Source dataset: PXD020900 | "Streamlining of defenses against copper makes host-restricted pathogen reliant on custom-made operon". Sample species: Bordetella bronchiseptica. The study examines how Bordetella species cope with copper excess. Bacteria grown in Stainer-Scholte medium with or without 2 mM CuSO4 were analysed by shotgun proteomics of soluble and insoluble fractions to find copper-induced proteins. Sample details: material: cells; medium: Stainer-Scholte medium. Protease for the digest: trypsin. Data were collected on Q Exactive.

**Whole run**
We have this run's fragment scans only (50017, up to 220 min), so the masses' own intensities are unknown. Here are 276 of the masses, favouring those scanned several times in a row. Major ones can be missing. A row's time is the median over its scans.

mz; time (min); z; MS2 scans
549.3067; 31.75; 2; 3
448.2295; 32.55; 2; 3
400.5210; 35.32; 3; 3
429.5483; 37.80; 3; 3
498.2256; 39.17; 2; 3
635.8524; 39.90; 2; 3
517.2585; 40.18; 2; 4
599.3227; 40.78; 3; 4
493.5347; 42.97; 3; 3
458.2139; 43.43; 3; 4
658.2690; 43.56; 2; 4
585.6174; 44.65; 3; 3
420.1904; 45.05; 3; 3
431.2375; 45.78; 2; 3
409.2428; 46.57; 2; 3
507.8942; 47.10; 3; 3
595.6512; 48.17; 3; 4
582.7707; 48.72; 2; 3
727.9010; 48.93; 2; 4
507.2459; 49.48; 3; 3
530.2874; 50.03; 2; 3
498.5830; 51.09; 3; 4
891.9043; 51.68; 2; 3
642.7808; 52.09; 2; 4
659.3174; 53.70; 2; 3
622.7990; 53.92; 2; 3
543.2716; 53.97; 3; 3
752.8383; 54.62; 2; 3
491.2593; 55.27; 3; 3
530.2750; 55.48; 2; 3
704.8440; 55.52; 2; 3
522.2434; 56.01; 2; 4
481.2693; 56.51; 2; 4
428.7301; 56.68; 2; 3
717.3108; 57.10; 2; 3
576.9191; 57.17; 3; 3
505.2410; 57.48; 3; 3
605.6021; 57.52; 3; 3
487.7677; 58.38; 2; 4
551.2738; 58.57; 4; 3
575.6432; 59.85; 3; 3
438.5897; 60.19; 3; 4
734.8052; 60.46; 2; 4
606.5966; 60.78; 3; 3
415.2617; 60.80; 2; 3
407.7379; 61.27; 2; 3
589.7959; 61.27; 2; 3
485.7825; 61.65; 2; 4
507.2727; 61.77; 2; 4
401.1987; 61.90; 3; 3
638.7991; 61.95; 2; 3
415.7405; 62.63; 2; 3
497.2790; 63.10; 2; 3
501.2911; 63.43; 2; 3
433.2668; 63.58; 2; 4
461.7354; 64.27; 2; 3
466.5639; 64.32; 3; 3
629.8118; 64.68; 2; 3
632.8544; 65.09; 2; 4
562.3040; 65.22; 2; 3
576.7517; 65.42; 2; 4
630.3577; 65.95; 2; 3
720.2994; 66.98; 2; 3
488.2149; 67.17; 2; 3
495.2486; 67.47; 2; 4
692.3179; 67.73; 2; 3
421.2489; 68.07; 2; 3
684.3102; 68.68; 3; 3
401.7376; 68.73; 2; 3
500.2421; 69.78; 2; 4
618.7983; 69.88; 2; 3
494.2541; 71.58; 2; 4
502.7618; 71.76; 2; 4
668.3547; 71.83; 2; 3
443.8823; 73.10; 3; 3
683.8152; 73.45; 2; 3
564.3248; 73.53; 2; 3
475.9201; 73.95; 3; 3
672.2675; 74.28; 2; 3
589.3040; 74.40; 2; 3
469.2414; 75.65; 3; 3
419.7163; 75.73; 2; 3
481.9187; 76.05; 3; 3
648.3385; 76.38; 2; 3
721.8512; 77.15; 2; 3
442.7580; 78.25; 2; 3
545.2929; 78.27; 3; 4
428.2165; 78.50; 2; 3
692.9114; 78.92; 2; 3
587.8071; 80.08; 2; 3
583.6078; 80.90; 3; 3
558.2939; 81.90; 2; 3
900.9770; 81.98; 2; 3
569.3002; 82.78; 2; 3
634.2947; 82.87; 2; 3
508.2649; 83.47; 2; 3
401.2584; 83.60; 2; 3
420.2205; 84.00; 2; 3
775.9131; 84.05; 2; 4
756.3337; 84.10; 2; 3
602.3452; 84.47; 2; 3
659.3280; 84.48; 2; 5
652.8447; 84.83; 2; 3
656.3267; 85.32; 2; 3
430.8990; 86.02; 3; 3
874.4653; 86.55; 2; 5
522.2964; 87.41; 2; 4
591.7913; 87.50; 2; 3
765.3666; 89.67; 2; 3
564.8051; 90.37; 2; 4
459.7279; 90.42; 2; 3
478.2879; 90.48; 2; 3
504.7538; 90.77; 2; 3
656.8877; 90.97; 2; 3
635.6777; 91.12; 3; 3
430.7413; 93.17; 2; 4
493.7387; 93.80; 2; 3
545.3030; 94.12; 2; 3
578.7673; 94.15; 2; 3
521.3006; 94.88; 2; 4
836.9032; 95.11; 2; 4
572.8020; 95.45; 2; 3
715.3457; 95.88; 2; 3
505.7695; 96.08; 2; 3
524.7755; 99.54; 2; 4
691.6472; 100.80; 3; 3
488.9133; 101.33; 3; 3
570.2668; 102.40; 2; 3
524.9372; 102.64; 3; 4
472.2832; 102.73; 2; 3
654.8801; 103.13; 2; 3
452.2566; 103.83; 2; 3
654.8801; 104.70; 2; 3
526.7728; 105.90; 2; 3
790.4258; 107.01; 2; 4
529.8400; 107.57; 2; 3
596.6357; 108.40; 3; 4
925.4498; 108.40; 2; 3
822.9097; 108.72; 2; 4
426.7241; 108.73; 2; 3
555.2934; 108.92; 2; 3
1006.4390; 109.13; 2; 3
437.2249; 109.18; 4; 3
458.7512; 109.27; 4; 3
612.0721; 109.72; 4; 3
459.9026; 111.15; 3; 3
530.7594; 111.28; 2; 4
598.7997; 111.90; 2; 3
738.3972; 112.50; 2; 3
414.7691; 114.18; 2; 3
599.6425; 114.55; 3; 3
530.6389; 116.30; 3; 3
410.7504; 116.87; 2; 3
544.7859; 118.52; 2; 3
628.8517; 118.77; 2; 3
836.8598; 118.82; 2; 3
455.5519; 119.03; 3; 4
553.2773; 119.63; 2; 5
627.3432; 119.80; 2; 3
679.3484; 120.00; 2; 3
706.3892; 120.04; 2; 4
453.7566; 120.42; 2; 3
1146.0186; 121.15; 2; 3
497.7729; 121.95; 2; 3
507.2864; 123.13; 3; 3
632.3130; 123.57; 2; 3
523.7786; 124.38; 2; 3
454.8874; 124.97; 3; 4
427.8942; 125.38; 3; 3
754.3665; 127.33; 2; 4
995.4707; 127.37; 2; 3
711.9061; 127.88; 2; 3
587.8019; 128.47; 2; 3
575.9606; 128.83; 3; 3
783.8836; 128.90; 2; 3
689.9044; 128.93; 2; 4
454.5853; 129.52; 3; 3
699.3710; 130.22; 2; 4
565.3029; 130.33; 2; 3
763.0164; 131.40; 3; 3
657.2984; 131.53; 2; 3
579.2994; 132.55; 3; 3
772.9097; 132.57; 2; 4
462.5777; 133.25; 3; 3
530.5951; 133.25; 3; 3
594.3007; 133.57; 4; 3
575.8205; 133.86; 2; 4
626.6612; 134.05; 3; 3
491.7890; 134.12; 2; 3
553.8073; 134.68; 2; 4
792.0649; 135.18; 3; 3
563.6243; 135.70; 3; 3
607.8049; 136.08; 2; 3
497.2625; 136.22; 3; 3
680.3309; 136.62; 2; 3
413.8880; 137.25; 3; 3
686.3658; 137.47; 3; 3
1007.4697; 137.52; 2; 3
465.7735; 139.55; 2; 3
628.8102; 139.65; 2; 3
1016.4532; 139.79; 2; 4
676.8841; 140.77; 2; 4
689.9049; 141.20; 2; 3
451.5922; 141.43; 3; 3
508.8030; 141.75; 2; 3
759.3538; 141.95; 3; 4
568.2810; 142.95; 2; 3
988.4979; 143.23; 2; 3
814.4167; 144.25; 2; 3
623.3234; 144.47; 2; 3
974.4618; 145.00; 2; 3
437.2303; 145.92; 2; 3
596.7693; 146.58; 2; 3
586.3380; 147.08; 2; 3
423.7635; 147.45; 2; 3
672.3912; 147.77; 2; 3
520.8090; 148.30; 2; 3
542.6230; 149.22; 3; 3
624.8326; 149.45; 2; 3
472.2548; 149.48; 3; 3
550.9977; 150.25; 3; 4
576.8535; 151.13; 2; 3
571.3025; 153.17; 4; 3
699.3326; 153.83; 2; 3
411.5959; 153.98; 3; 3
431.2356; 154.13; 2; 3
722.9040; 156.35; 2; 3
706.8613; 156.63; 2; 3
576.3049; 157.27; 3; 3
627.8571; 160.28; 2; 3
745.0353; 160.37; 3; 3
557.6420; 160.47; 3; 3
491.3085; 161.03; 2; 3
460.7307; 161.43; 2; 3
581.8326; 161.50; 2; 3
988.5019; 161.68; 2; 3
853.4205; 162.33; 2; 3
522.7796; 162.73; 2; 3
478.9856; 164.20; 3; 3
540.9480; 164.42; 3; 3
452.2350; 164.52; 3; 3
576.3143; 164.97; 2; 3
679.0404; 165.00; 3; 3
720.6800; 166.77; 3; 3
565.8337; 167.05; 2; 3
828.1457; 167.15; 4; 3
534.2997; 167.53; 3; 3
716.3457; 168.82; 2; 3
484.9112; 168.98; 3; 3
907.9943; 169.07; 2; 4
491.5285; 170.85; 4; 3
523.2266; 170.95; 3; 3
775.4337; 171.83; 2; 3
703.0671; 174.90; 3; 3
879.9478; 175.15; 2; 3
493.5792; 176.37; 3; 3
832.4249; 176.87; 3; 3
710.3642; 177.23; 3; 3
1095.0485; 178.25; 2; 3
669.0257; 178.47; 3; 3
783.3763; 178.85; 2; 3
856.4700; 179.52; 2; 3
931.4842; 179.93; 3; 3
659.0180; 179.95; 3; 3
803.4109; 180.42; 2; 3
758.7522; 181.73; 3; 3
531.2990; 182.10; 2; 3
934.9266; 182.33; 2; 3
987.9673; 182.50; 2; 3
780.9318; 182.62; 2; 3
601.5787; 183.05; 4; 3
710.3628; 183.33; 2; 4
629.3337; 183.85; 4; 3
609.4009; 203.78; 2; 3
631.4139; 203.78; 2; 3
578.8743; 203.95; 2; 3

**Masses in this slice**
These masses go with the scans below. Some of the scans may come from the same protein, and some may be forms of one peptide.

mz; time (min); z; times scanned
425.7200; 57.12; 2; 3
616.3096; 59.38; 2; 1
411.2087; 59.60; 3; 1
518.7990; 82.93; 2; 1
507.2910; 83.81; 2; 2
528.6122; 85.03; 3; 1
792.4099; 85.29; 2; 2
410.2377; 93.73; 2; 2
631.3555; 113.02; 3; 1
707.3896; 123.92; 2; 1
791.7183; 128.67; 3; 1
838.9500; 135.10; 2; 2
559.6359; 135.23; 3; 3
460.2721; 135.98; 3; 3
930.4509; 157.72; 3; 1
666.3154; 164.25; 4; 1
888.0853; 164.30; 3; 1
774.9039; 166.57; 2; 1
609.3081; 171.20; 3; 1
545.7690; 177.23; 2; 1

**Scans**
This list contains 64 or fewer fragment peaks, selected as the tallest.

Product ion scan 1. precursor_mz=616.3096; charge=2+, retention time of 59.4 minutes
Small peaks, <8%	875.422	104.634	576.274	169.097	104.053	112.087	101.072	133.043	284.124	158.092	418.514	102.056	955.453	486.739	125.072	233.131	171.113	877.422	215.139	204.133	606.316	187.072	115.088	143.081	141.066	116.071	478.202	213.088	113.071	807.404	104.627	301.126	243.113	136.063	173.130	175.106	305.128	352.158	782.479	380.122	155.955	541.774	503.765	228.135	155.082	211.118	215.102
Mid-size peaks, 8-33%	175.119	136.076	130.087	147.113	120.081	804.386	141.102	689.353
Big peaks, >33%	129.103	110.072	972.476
Rank 1: MKPADLTNADR
Conf.: 0.99
From: Alpha/beta hydrolase family protein (L490_4423, A0ABR4RLC7)
Annotation:
ion	m/z
y1 +R	175.119
y5	576.274
y6 +L	689.353
y7 +D	804.386
y8 +A	875.422
y9 +P	972.476
y9(2+)	486.739
y1-NH3	158.092
y9-NH3	955.453
int. PAD	284.124
Imm-M	104.053
Imm-R-NH3	112.087

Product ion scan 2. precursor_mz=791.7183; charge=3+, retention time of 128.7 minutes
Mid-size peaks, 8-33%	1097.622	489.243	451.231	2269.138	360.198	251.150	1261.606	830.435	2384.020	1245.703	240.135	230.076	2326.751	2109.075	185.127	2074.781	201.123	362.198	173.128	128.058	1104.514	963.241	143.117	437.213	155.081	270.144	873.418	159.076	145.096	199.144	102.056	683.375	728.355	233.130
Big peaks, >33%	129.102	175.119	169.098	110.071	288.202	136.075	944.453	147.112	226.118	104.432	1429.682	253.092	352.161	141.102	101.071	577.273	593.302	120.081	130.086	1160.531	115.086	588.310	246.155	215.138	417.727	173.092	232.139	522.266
Rank 1: DHVPAGPQAAPATGSADELVEQGR
Conf.: 0.99
From: Cytochrome C (L490_4333, A0ABR4RMK3)
Annotation:
ion	m/z
y1 +R	175.119
y2 +G	232.139
y3 +Q	360.198
y4 +E	489.243
y5 +V	588.310
y7 +EL	830.435
y11	1160.531
y12 +T	1261.606
y14 +PA	1429.682
b2 +DH	253.092
b3 +V	352.161
b6 +PAG	577.273
b9 +PQA	873.418
b9(2+)	437.213
b10 +A	944.453
y6-H2O	683.375
int. PAG	226.118
int. AAP	240.135
int. PAT	270.144
int. PAGPQ	451.231
int. PAGPQA	522.266
Imm-Q	101.071
Imm-E	102.056
Imm-H	110.071

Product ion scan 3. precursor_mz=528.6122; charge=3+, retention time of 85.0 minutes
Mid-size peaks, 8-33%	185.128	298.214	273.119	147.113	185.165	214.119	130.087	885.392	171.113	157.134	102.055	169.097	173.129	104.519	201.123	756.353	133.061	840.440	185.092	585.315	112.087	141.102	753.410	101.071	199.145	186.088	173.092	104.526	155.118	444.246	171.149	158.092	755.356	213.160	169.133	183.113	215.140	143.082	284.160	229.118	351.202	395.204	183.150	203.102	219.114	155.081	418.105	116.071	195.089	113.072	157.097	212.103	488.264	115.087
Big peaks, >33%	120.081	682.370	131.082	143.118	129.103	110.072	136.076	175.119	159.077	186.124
Rank 1: SANVVTTASAPPHGFK
Conf.: 0.99
From: ABC transporter, substrate-binding protein, family 3 (L490_1192, A0ABR4R886)
Annotation:
ion	m/z
y1 +K	147.113
y3 +GF	351.202
y4 +H	488.264
y5 +P	585.315
y6 +P	682.370
y7 +A	753.410
y8 +S	840.440
b2 +SA	159.077
b3 +N	273.119
y1-H2O	129.103
y1-NH3	130.087
a2	131.082
Imm-H	110.072
Imm-F	120.081

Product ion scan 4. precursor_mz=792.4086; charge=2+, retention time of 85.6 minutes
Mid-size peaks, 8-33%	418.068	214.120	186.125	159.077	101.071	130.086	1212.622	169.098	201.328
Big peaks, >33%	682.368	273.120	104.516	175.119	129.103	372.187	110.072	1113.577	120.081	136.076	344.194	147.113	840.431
Same neutral mass as scan 3, at another charge. The peaks in common include that scan's b2, b3, y1, y6 and y8.
Rank 1: SANVVTTASAPPHGFK
Conf.: 0.90
From: ABC transporter, substrate-binding protein, family 3 (L490_1192, A0ABR4R886)
Annotation:
ion	m/z
y1 +K	147.113
y6	682.368
y8 +SA	840.431
y11 +TTA	1113.577
b2 +SA	159.077
b3 +N	273.120
b4 +V	372.187
y1-H2O	129.103
y1-NH3	130.086
a4	344.194
int. AP	169.098
int. NV-CO	186.125
int. NV	214.120
Imm-H	110.072
Imm-F	120.081

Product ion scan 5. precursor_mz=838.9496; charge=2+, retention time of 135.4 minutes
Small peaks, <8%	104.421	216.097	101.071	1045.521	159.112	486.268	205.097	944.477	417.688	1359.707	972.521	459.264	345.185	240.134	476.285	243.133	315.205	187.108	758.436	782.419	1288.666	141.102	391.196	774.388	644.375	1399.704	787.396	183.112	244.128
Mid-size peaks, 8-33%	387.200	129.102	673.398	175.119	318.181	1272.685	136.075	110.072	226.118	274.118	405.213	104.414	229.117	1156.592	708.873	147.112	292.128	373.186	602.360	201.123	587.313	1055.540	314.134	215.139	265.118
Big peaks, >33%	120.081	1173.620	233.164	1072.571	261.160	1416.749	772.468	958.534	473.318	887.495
Rank 1: LFGSVTNADVAEGLRK
Conf.: 0.99
From: Large ribosomal subunit protein bL9 (rplI, Q7WL32)
Annotation:
ion	m/z
y1 +K	147.112
y4 +GLR	473.318
y5 +E	602.360
y6 +A	673.398
y7 +V	772.468
y8 +D	887.495
y9 +A	958.534
y10 +N	1072.571
y11 +T	1173.620
y11(2+)	587.313
y12 +V	1272.685
y13 +S	1359.707
y14 +G	1416.749
y14(2+)	708.873
y15(2+) +F	782.419
b2 +LF	261.160
b3 +G	318.181
b4 +S	405.213
y1-H2O	129.102
y10-NH3	1055.540
y11-NH3	1156.592
y14-NH3	1399.704
b4-H2O	387.200
b5-H2O	486.268
a2	233.164
int. SV-CO	159.112
int. VT-H2O	183.112
int. SV	187.108
int. VT	201.123
int. FG	205.097
int. TN	216.097
int. GSV-H2O	226.118
int. GSV	244.128
int. FGS-H2O	274.118
int. FGS	292.128
int. FGSV	391.196
Imm-F	120.081

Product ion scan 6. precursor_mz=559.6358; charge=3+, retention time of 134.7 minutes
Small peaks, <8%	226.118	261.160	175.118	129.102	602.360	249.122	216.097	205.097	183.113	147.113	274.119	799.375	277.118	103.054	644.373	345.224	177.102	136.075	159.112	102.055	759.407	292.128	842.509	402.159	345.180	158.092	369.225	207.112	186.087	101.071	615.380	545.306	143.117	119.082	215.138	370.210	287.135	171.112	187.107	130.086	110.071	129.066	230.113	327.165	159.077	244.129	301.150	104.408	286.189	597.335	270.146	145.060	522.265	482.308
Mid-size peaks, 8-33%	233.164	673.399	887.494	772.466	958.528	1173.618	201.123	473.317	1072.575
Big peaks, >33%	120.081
The same neutral mass as scan 5, in a different charge state. The peaks in common include that scan's y4, y5, y6, y7, y8, y9, y10 and y11.
Rank 1: LFGSVTNADVAEGLRK
Conf.: 0.99
From: Large ribosomal subunit protein bL9 (rplI, Q7WL32)
Annotation:
ion	m/z
y1 +K	147.113
y4 +GLR	473.317
y5 +E	602.360
y6 +A	673.399
y7 +V	772.466
y8 +D	887.494
y9 +A	958.528
y10 +N	1072.575
y11 +T	1173.618
b2 +LF	261.160
y1-H2O	129.102
y1-NH3	130.086
y2-NH3	286.189
a2	233.164
int. VA-CO	143.117
int. GS	145.060
int. NA-CO	158.092
int. SV-CO	159.112
int. VA	171.112
int. FG-CO	177.102
int. VT-H2O	183.113
int. NA	186.087
int. SV	187.107
int. VT	201.123
int. FG	205.097
int. TN	216.097
int. GSV-H2O	226.118
int. GSV	244.129
int. FGS-H2O	274.119
int. TNA	287.135
int. FGS	292.128
int. TNAD	402.159
Imm-E	102.055
Imm-F	120.081

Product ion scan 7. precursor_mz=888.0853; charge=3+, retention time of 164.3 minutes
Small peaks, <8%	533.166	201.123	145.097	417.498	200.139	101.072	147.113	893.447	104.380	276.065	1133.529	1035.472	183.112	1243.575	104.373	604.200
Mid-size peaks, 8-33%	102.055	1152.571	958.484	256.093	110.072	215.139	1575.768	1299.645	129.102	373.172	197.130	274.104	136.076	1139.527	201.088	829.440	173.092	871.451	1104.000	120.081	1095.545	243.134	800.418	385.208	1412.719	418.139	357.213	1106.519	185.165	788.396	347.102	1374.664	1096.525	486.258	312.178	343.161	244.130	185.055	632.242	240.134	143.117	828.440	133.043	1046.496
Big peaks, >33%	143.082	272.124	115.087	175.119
Rank 1: AAEIADC(cam)EQVYLFGHSAGGQFVHR
Conf.: 0.99
From: Alpha/beta hydrolase family protein (L490_4423, A0ABR4RLC7)
Annotation:
ion	m/z
y1 +R	175.119
y2 +H	312.178
y7	800.418
y8 +A	871.451
y9 +S	958.484
y10 +H	1095.545
y11 +G	1152.571
y12 +F	1299.645
y13 +L	1412.719
y14(2+) +Y	788.396
y18(2+)	1046.496
y19(2+) +D	1104.000
y20(2+) +A	1139.527
b2 +AA	143.082
b3 +E	272.124
b4 +I	385.208
y16-NH3(2+)	893.447
a2	115.087
a3	244.130
a4	357.213
int. AE-CO	173.092
int. AE	201.088
int. EI-CO	215.139
int. EI	243.134
int. DC(cam)	276.065
int. ADC(cam)	347.102
int. C(cam)EQ	418.139
int. DC(cam)EQ	533.166
Imm-Q	101.072
Imm-E	102.055
Imm-H	110.072
Imm-F	120.081
Imm-C(cam)	133.043
Imm-Y	136.076

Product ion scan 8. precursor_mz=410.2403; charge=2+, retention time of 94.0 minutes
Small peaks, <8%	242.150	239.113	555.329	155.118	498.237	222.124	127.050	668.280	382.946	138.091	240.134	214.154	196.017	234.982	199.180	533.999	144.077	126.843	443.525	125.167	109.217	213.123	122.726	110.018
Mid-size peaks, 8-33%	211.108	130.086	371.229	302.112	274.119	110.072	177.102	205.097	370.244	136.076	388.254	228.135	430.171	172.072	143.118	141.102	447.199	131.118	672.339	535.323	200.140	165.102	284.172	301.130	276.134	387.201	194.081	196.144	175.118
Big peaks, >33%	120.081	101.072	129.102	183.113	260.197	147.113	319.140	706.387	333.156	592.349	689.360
Rank 1: LNGFQLK
Conf.: 0.99
From: Large ribosomal subunit protein bL9 (rplI, Q7WL32)
Annotation:
ion	m/z
y1 +K	147.113
y2 +L	260.197
y3 +Q	388.254
y4 +F	535.323
y5 +G	592.349
y6 +N	706.387
b2 +LN	228.135
y1-H2O	129.102
y1-NH3	130.086
y3-H2O	370.244
y3-NH3	371.229
y6-NH3	689.360
b2-NH3	211.108
a2	200.140
int. NGF	319.140
int. GFQ	333.156
int. NGFQ	447.199
Imm-Q	101.072
Imm-F	120.081

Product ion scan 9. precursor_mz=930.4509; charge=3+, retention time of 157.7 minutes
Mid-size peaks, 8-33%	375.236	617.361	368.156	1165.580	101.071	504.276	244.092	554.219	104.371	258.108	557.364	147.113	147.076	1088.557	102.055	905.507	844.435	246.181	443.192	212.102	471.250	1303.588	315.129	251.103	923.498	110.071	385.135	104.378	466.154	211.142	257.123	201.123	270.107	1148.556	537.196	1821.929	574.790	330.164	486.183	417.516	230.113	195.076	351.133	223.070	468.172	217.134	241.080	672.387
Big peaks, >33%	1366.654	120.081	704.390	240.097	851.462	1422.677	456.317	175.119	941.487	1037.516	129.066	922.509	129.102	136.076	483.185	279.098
Rank 1: no reliable match

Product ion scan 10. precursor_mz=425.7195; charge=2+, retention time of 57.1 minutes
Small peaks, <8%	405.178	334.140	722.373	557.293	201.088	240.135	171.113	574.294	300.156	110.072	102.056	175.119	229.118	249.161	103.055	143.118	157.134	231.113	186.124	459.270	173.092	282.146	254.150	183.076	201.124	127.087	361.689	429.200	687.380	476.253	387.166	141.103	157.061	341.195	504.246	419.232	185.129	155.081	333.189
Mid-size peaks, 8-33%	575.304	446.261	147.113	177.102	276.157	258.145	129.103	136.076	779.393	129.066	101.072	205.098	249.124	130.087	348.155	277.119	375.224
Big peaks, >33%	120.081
Rank 1: AGFEAVEK
Conf.: 0.99
From: Large ribosomal subunit protein bL9 (rplI, Q7WL32)
Annotation:
ion	m/z
y1 +K	147.113
y2 +E	276.157
y3 +V	375.224
y4 +A	446.261
y5 +E	575.304
y6 +F	722.373
y6(2+)	361.689
y7 +G	779.393
b2 +AG	129.066
b4 +FE	405.178
y1-H2O	129.103
y1-NH3	130.087
y2-H2O	258.145
y5-H2O	557.293
b4-H2O	387.166
a2	101.072
int. AV-CO	143.118
int. AV	171.113
int. EA-CO	173.092
int. GF-CO	177.102
int. EA-H2O	183.076
int. EA	201.088
int. VE-CO	201.124
int. GF	205.098
int. VE	229.118
int. FE-CO	249.124
int. FE	277.119
int. EAV-H2O	282.146
int. EAV	300.156
int. GFE	334.140
int. FEA	348.155
int. EAVE	429.200
Imm-E	102.056
Imm-F	120.081

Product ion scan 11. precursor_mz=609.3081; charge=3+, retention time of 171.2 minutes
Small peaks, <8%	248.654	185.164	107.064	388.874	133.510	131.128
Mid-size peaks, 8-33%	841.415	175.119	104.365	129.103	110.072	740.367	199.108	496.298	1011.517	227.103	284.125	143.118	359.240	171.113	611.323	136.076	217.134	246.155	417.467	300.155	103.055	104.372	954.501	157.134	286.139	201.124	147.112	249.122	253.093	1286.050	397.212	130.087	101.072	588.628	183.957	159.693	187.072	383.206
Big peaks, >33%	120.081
Rank 1: FPEGLDGVGLTEDHLAR
Conf.: 0.99
From: Alpha/beta hydrolase family protein (L490_4423, A0ABR4RLC7)
Annotation:
ion	m/z
y1 +R	175.119
y2 +A	246.155
y3 +L	359.240
y4 +H	496.298
y4(2+)	248.654
y5 +D	611.323
y6 +E	740.367
y7 +T	841.415
y8 +L	954.501
y9 +G	1011.517
a2	217.134
int. GL-CO	143.118
int. GL	171.113
int. EG	187.072
int. PE-CO	199.108
int. PE	227.103
int. DH	253.093
int. PEG	284.125
int. GLD	286.139
int. EGL	300.155
Imm-H	110.072
Imm-F	120.081

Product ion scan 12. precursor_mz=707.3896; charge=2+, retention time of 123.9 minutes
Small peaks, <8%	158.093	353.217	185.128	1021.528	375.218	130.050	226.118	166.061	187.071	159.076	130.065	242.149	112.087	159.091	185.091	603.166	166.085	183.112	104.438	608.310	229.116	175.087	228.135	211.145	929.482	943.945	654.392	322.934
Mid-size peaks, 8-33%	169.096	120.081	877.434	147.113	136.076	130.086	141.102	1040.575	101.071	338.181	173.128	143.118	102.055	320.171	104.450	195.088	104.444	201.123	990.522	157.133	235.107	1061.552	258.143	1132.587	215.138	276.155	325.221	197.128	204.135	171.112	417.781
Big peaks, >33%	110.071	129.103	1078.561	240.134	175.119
Rank 1: LAPAALGTDTGASIR
Conf.: 0.90
From: Indole acetimide hydrolase (L490_3841, A0ABR4RBZ0)
Annotation:
ion	m/z
y1 +R	175.119
y9	877.434
y10 +L	990.522
y11 +A	1061.552
y12 +A	1132.587
b2 +LA	185.128
b4 +PA	353.217
y1-NH3	158.093
b12-H2O	1021.528
a2	157.133
a4	325.221
Imm-R-NH3	112.087

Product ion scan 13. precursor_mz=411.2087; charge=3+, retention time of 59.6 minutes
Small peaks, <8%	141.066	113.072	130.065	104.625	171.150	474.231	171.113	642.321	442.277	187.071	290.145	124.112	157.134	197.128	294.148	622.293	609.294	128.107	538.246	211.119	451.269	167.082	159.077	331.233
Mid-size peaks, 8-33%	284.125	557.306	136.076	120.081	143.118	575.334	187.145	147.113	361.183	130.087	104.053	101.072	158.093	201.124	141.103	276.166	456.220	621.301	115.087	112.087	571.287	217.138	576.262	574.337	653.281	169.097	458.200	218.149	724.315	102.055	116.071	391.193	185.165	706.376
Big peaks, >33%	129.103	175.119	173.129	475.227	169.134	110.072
Rank 1: MKPADLTNADR
Conf.: 0.99
From: Alpha/beta hydrolase family protein (L490_4423, A0ABR4RLC7)
Annotation:
ion	m/z
y1 +R	175.119
y2 +D	290.145
y3 +A	361.183
y4 +N	475.227
y1-NH3	158.093
y4-NH3	458.200
Imm-M	104.053
Imm-R-NH3	112.087

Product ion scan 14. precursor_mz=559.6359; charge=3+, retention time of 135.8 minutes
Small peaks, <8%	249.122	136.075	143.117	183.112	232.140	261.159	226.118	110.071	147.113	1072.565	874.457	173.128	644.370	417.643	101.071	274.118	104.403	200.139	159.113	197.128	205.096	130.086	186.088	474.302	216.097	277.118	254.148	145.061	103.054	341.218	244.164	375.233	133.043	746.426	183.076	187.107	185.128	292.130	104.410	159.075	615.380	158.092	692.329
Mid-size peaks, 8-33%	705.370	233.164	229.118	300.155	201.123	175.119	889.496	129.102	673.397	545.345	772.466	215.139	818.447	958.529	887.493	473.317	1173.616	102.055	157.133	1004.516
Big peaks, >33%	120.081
Same precursor as scan 6. Recurring here: that scan's y1, y4, y6, y7, y8, y9, y10 and y11.
Rank 1: LFGSVTNADVAEGLRK
Conf.: 0.99
From: Large ribosomal subunit protein bL9 (rplI, Q7WL32)
Annotation:
ion	m/z
y1 +K	147.113
y4 +GLR	473.317
y6 +AE	673.397
y7 +V	772.466
y8 +D	887.493
y9 +A	958.529
y10 +N	1072.565
y11 +T	1173.616
b2 +LF	261.159
b10	1004.516
y1-H2O	129.102
y1-NH3	130.086
y3-NH3(2+)	200.139
a2	233.164
int. FGS-H2O	274.118
int. FGS	292.130
int. VAE	300.155
Imm-E	102.055
Imm-F	120.081

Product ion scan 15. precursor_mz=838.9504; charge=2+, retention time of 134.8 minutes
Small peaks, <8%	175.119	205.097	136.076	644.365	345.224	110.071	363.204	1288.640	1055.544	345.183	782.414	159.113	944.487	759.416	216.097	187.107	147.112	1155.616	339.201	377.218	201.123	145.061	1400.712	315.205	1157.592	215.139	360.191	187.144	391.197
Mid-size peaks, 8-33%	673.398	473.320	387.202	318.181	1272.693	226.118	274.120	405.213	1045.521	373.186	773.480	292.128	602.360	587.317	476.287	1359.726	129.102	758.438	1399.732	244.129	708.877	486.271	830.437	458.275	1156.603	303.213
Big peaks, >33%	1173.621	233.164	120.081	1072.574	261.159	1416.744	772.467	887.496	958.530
The same neutral mass as scan 14, in a different charge state. Shared peaks include scan 14's y1, y4, y6, y7, y8, y9, y10 and y11.
Rank 1: LFGSVTNADVAEGLRK
Conf.: 0.99
From: Large ribosomal subunit protein bL9 (rplI, Q7WL32)
Annotation:
ion	m/z
y1 +K	147.112
y2 +R	303.213
y4 +GL	473.320
y5 +E	602.360
y6 +A	673.398
y7 +V	772.467
y8 +D	887.496
y9 +A	958.530
y10 +N	1072.574
y11 +T	1173.621
y11(2+)	587.317
y12 +V	1272.693
y13 +S	1359.726
y14 +G	1416.744
y14(2+)	708.877
y15(2+) +F	782.414
b2 +LF	261.159
b3 +G	318.181
b4 +S	405.213
y1-H2O	129.102
y10-NH3	1055.544
y11-H2O	1155.616
y11-NH3	1156.603
y14-NH3	1399.732
b4-H2O	387.202
b5-H2O	486.271
a2	233.164
a4	377.218
precursor-NH3(2+)	830.437
int. GS	145.061
int. SV-CO	159.113
int. SV	187.107
int. VT	201.123
int. FG	205.097
int. TN	216.097
int. GSV-H2O	226.118
int. GSV	244.129
int. FGS-H2O	274.120
int. FGS	292.128
int. FGSV	391.197
Imm-F	120.081

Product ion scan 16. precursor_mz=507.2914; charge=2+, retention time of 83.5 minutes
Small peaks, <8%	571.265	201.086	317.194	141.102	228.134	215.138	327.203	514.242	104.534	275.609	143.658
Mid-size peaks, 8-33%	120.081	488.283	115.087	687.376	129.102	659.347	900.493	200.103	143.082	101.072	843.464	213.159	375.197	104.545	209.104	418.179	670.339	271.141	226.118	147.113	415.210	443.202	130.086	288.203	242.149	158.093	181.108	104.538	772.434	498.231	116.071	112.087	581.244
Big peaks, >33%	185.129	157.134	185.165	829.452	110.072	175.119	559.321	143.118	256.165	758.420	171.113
Rank 1: LAAAQALAER
Conf.: 0.99
From: Large ribosomal subunit protein bL9 (rplI, Q7WL32)
Annotation:
ion	m/z
y1 +R	175.119
y3 +AE	375.197
y4 +L	488.283
y5 +A	559.321
y6 +Q	687.376
y7 +A	758.420
y8 +A	829.452
y9 +A	900.493
b2 +LA	185.129
b3 +A	256.165
b4 +A	327.203
y1-NH3	158.093
a2	157.134
int. AA-CO	115.087
int. AA	143.082
int. AQ	200.103
int. AE	201.086
int. AAQ	271.141
Imm-Q	101.072
Imm-R-NH3	112.087

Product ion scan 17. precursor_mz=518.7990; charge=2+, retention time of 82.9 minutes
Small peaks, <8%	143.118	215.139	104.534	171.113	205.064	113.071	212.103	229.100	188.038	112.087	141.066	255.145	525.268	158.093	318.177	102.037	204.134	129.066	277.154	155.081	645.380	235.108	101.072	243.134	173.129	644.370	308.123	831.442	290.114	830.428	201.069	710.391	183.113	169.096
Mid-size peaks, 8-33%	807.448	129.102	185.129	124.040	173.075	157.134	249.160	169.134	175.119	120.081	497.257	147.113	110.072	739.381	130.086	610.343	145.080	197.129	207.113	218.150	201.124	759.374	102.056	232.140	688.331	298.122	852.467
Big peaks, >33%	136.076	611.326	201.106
Rank 1: IALELGHAGR
Conf.: 0.99
From: Alpha/beta hydrolase family protein (L490_4423, A0ABR4RLC7)
Annotation:
ion	m/z
y1 +R	175.119
y2 +G	232.140
y5 +GHA	497.257
y6 +L	610.343
y7 +E	739.381
y8 +L	852.467
b2 +IA	185.129
y1-NH3	158.093
a2	157.134
Imm-E	102.056
Imm-H	110.072
Imm-R-NH3	112.087

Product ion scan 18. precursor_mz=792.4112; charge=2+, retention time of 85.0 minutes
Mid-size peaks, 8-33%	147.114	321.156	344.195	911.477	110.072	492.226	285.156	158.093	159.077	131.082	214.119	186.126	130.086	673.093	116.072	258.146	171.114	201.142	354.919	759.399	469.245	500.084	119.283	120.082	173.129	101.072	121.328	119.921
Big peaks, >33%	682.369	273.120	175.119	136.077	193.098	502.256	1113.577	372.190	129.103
Same precursor as scan 4. Shared peaks include scan 4's b2, b3, b4, y1, y6 and y11.
Rank 1: SANVVTTASAPPHGFK
Conf.: 0.90
From: ABC transporter, substrate-binding protein, family 3 (L490_1192, A0ABR4R886)
Annotation:
ion	m/z
y1 +K	147.114
y6	682.369
y9 +ASA	911.477
y11 +TT	1113.577
b2 +SA	159.077
b3 +N	273.120
b4 +V	372.190
y1-H2O	129.103
y1-NH3	130.086
a2	131.082
a4	344.195
int. ANV	285.156
Imm-H	110.072
Imm-F	120.082

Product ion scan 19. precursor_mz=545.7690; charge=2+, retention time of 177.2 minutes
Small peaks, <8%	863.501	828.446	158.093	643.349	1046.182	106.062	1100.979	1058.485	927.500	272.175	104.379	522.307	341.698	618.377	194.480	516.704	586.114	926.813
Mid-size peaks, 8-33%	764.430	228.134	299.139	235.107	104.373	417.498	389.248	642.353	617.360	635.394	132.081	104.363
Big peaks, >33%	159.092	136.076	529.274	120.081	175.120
Rank 1: DFWIPAADR
Conf.: 0.75
From: Alpha/beta hydrolase family protein (L490_4423, A0ABR4RLC7), if the peptide is right
Annotation:
ion	m/z
y1 +R	175.120
y5	529.274
y6 +I	642.353
y7 +W	828.446
y1-NH3	158.093
a2	235.107
Imm-F	120.081
Imm-W	159.092
Another precursor seems to contribute: AGVVFLDTLR, 2+, precursor 545.82. Ions: b3 228.134, y3 389.248, y5 617.360, y6 764.430, y7 863.501

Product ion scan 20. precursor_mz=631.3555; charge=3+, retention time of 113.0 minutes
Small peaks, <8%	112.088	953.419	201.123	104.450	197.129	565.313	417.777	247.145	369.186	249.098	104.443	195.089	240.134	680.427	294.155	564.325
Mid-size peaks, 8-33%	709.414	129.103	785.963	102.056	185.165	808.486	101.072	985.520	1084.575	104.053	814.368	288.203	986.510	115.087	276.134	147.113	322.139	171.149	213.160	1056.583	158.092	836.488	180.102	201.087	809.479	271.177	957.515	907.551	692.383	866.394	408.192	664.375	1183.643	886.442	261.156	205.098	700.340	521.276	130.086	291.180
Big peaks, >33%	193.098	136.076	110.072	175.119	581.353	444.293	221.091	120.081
Rank 1: GYTPDRPVVVVQHGVLR
Conf.: 0.99
From: Alpha/beta hydrolase family protein (L490_4423, A0ABR4RLC7)
Annotation:
ion	m/z
y1 +R	175.119
y2 +L	288.203
y4 +GV	444.293
y5 +H	581.353
y5(2+)	291.180
y6 +Q	709.414
y7 +V	808.486
y8 +V	907.551
y14(2+)	785.963
y15(2+) +T	836.488
b2 +GY	221.091
b3 +T	322.139
b8	886.442
b9 +V	985.520
b10 +V	1084.575
b11 +V	1183.643
y1-NH3	158.092
y2-NH3	271.177
y5-NH3	564.325
y6-NH3	692.383
a2	193.098
a9	957.515
a10	1056.583
int. VL-CO	185.165
int. HG	195.089
int. PV	197.129
int. VL	213.160
int. HGV	294.155
int. PDR	369.186
int. PDRPV	565.313
int. PDRPVV	664.375
Imm-Q	101.072
Imm-H	110.072
Imm-R-NH3	112.088
Imm-Y	136.076

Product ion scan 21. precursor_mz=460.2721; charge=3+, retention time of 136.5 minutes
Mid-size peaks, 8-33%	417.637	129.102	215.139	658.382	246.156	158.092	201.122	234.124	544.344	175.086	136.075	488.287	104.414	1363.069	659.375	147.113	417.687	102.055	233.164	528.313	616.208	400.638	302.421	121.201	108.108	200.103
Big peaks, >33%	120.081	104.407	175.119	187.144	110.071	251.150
Rank 1: unidentified

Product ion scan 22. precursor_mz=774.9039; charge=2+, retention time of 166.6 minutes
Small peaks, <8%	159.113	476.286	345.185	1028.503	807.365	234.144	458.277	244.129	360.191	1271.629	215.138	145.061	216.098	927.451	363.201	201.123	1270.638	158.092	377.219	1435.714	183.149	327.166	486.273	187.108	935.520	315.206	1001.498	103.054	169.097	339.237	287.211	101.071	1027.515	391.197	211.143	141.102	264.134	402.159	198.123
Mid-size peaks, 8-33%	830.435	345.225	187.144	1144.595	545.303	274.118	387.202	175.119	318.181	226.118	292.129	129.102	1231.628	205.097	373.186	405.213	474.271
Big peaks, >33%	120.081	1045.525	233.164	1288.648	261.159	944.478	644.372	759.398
Relative to scan 5, the neutral mass is about 128.09 Da lighter. Recurring here: that scan's b2, b3 and b4. Shifted by that mass: that scan's y4 to 345.225 (y3 here), y5 to 474.271 (y4 here), y6 to 545.303 (y5 here), y7 to 644.372 (y6 here), y8 to 759.398 (y7 here).
Rank 1: LFGSVTNADVAEGLR
Conf.: 0.99
From: Large ribosomal subunit protein bL9 (rplI, Q7WL32)
Annotation:
ion	m/z
y1 +R	175.119
y3 +GL	345.225
y4 +E	474.271
y5 +A	545.303
y6 +V	644.372
y7 +D	759.398
y8 +A	830.435
y9 +N	944.478
y10 +T	1045.525
y11 +V	1144.595
y12 +S	1231.628
y13 +G	1288.648
y14 +F	1435.714
b2 +LF	261.159
b3 +G	318.181
b4 +S	405.213
y1-NH3	158.092
y9-NH3	927.451
y10-H2O	1027.515
y10-NH3	1028.503
y13-H2O	1270.638
y13-NH3	1271.629
b4-H2O	387.202
b5-H2O	486.273
a2	233.164
a4	377.219
int. GS	145.061
int. SV-CO	159.113
int. SV-H2O	169.097
int. SV	187.108
int. VT	201.123
int. FG	205.097
int. TN	216.098
int. GSV-H2O	226.118
int. GSV	244.129
int. FGS-H2O	274.118
int. FGS	292.129
int. FGSV	391.197
int. TNAD	402.159
Imm-F	120.081

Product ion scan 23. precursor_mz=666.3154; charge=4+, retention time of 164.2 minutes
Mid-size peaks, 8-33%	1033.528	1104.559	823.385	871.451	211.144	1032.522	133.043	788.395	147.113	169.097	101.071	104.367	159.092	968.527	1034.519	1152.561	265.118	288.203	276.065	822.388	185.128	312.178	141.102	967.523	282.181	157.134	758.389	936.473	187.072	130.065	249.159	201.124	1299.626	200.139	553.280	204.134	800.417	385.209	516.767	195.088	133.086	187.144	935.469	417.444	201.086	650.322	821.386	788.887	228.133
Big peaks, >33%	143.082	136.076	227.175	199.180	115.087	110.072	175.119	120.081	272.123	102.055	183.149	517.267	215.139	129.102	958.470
Same neutral mass as scan 7, in a different charge state and at about the same time. Shared peaks include scan 7's b4, y1, y2, y7, y8, y11, y12 and y14(2+).
Rank 1: AAEIADC(cam)EQVYLFGHSAGGQFVHR
Conf.: 0.90
From: Alpha/beta hydrolase family protein (L490_4423, A0ABR4RLC7)
Annotation:
ion	m/z
y1 +R	175.119
y2 +H	312.178
y7	800.417
y8 +A	871.451
y11 +GHS	1152.561
y12 +F	1299.626
y12(2+)	650.322
y14(2+) +YL	788.395
b2 +AA	143.082
b3 +E	272.123
b4 +I	385.209
a2	115.087
Imm-Q	101.071
Imm-E	102.055
Imm-H	110.072
Imm-F	120.081
Imm-C(cam)	133.043
Imm-Y	136.076

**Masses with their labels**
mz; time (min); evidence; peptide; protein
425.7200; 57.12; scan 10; AGFEAVEK; rplI
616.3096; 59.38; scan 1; MKPADLTNADR; Alpha/beta hydrolase family protein (A0ABR4RLC7)
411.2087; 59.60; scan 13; MKPADLTNADR; Alpha/beta hydrolase family protein (A0ABR4RLC7)
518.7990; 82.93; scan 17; IALELGHAGR; Alpha/beta hydrolase family protein (A0ABR4RLC7)
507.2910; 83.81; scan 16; LAAAQALAER; rplI
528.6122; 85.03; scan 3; SANVVTTASAPPHGFK; ABC transporter, substrate-binding protein, family 3 (A0ABR4R886)
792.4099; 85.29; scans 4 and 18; SANVVTTASAPPHGFK; ABC transporter, substrate-binding protein, family 3 (A0ABR4R886)
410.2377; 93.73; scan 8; LNGFQLK; rplI
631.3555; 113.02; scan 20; GYTPDRPVVVVQHGVLR; Alpha/beta hydrolase family protein (A0ABR4RLC7)
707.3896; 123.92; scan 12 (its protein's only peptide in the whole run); LAPAALGTDTGASIR; Indole acetimide hydrolase (A0ABR4RBZ0) (rests on one peptide)
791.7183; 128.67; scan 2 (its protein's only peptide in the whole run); DHVPAGPQAAPATGSADELVEQGR; Cytochrome C (A0ABR4RMK3) (rests on one peptide)
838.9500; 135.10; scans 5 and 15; LFGSVTNADVAEGLRK; rplI
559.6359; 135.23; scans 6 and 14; LFGSVTNADVAEGLRK; rplI
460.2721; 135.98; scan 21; unknown; -
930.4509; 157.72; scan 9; unknown; -
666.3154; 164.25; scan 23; AAEIADC(cam)EQVYLFGHSAGGQFVHR; Alpha/beta hydrolase family protein (A0ABR4RLC7)
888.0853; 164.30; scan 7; AAEIADC(cam)EQVYLFGHSAGGQFVHR; Alpha/beta hydrolase family protein (A0ABR4RLC7)
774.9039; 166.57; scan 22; LFGSVTNADVAEGLR; rplI
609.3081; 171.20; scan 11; FPEGLDGVGLTEDHLAR; Alpha/beta hydrolase family protein (A0ABR4RLC7)
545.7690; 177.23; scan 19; DFWIPAADR (uncertain); Alpha/beta hydrolase family protein (A0ABR4RLC7), if the peptide is right

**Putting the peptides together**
- Scans 1, 7, 11, 13, 17, 20 and 23: 5 peptides of Alpha/beta hydrolase family protein (L490_4423, A0ABR4RLC7). These scans cover residues 1-21, 46-62, 130-153 and 183-199 of its 301 residues. Scan 19 may belong here too.
- Scans 5, 6, 8, 10, 14, 15, 16 and 22: 5 peptides of Large ribosomal subunit protein bL9 (rplI, Q7WL32). These scans cover residues 62-78 and 89-112 of its 151 residues.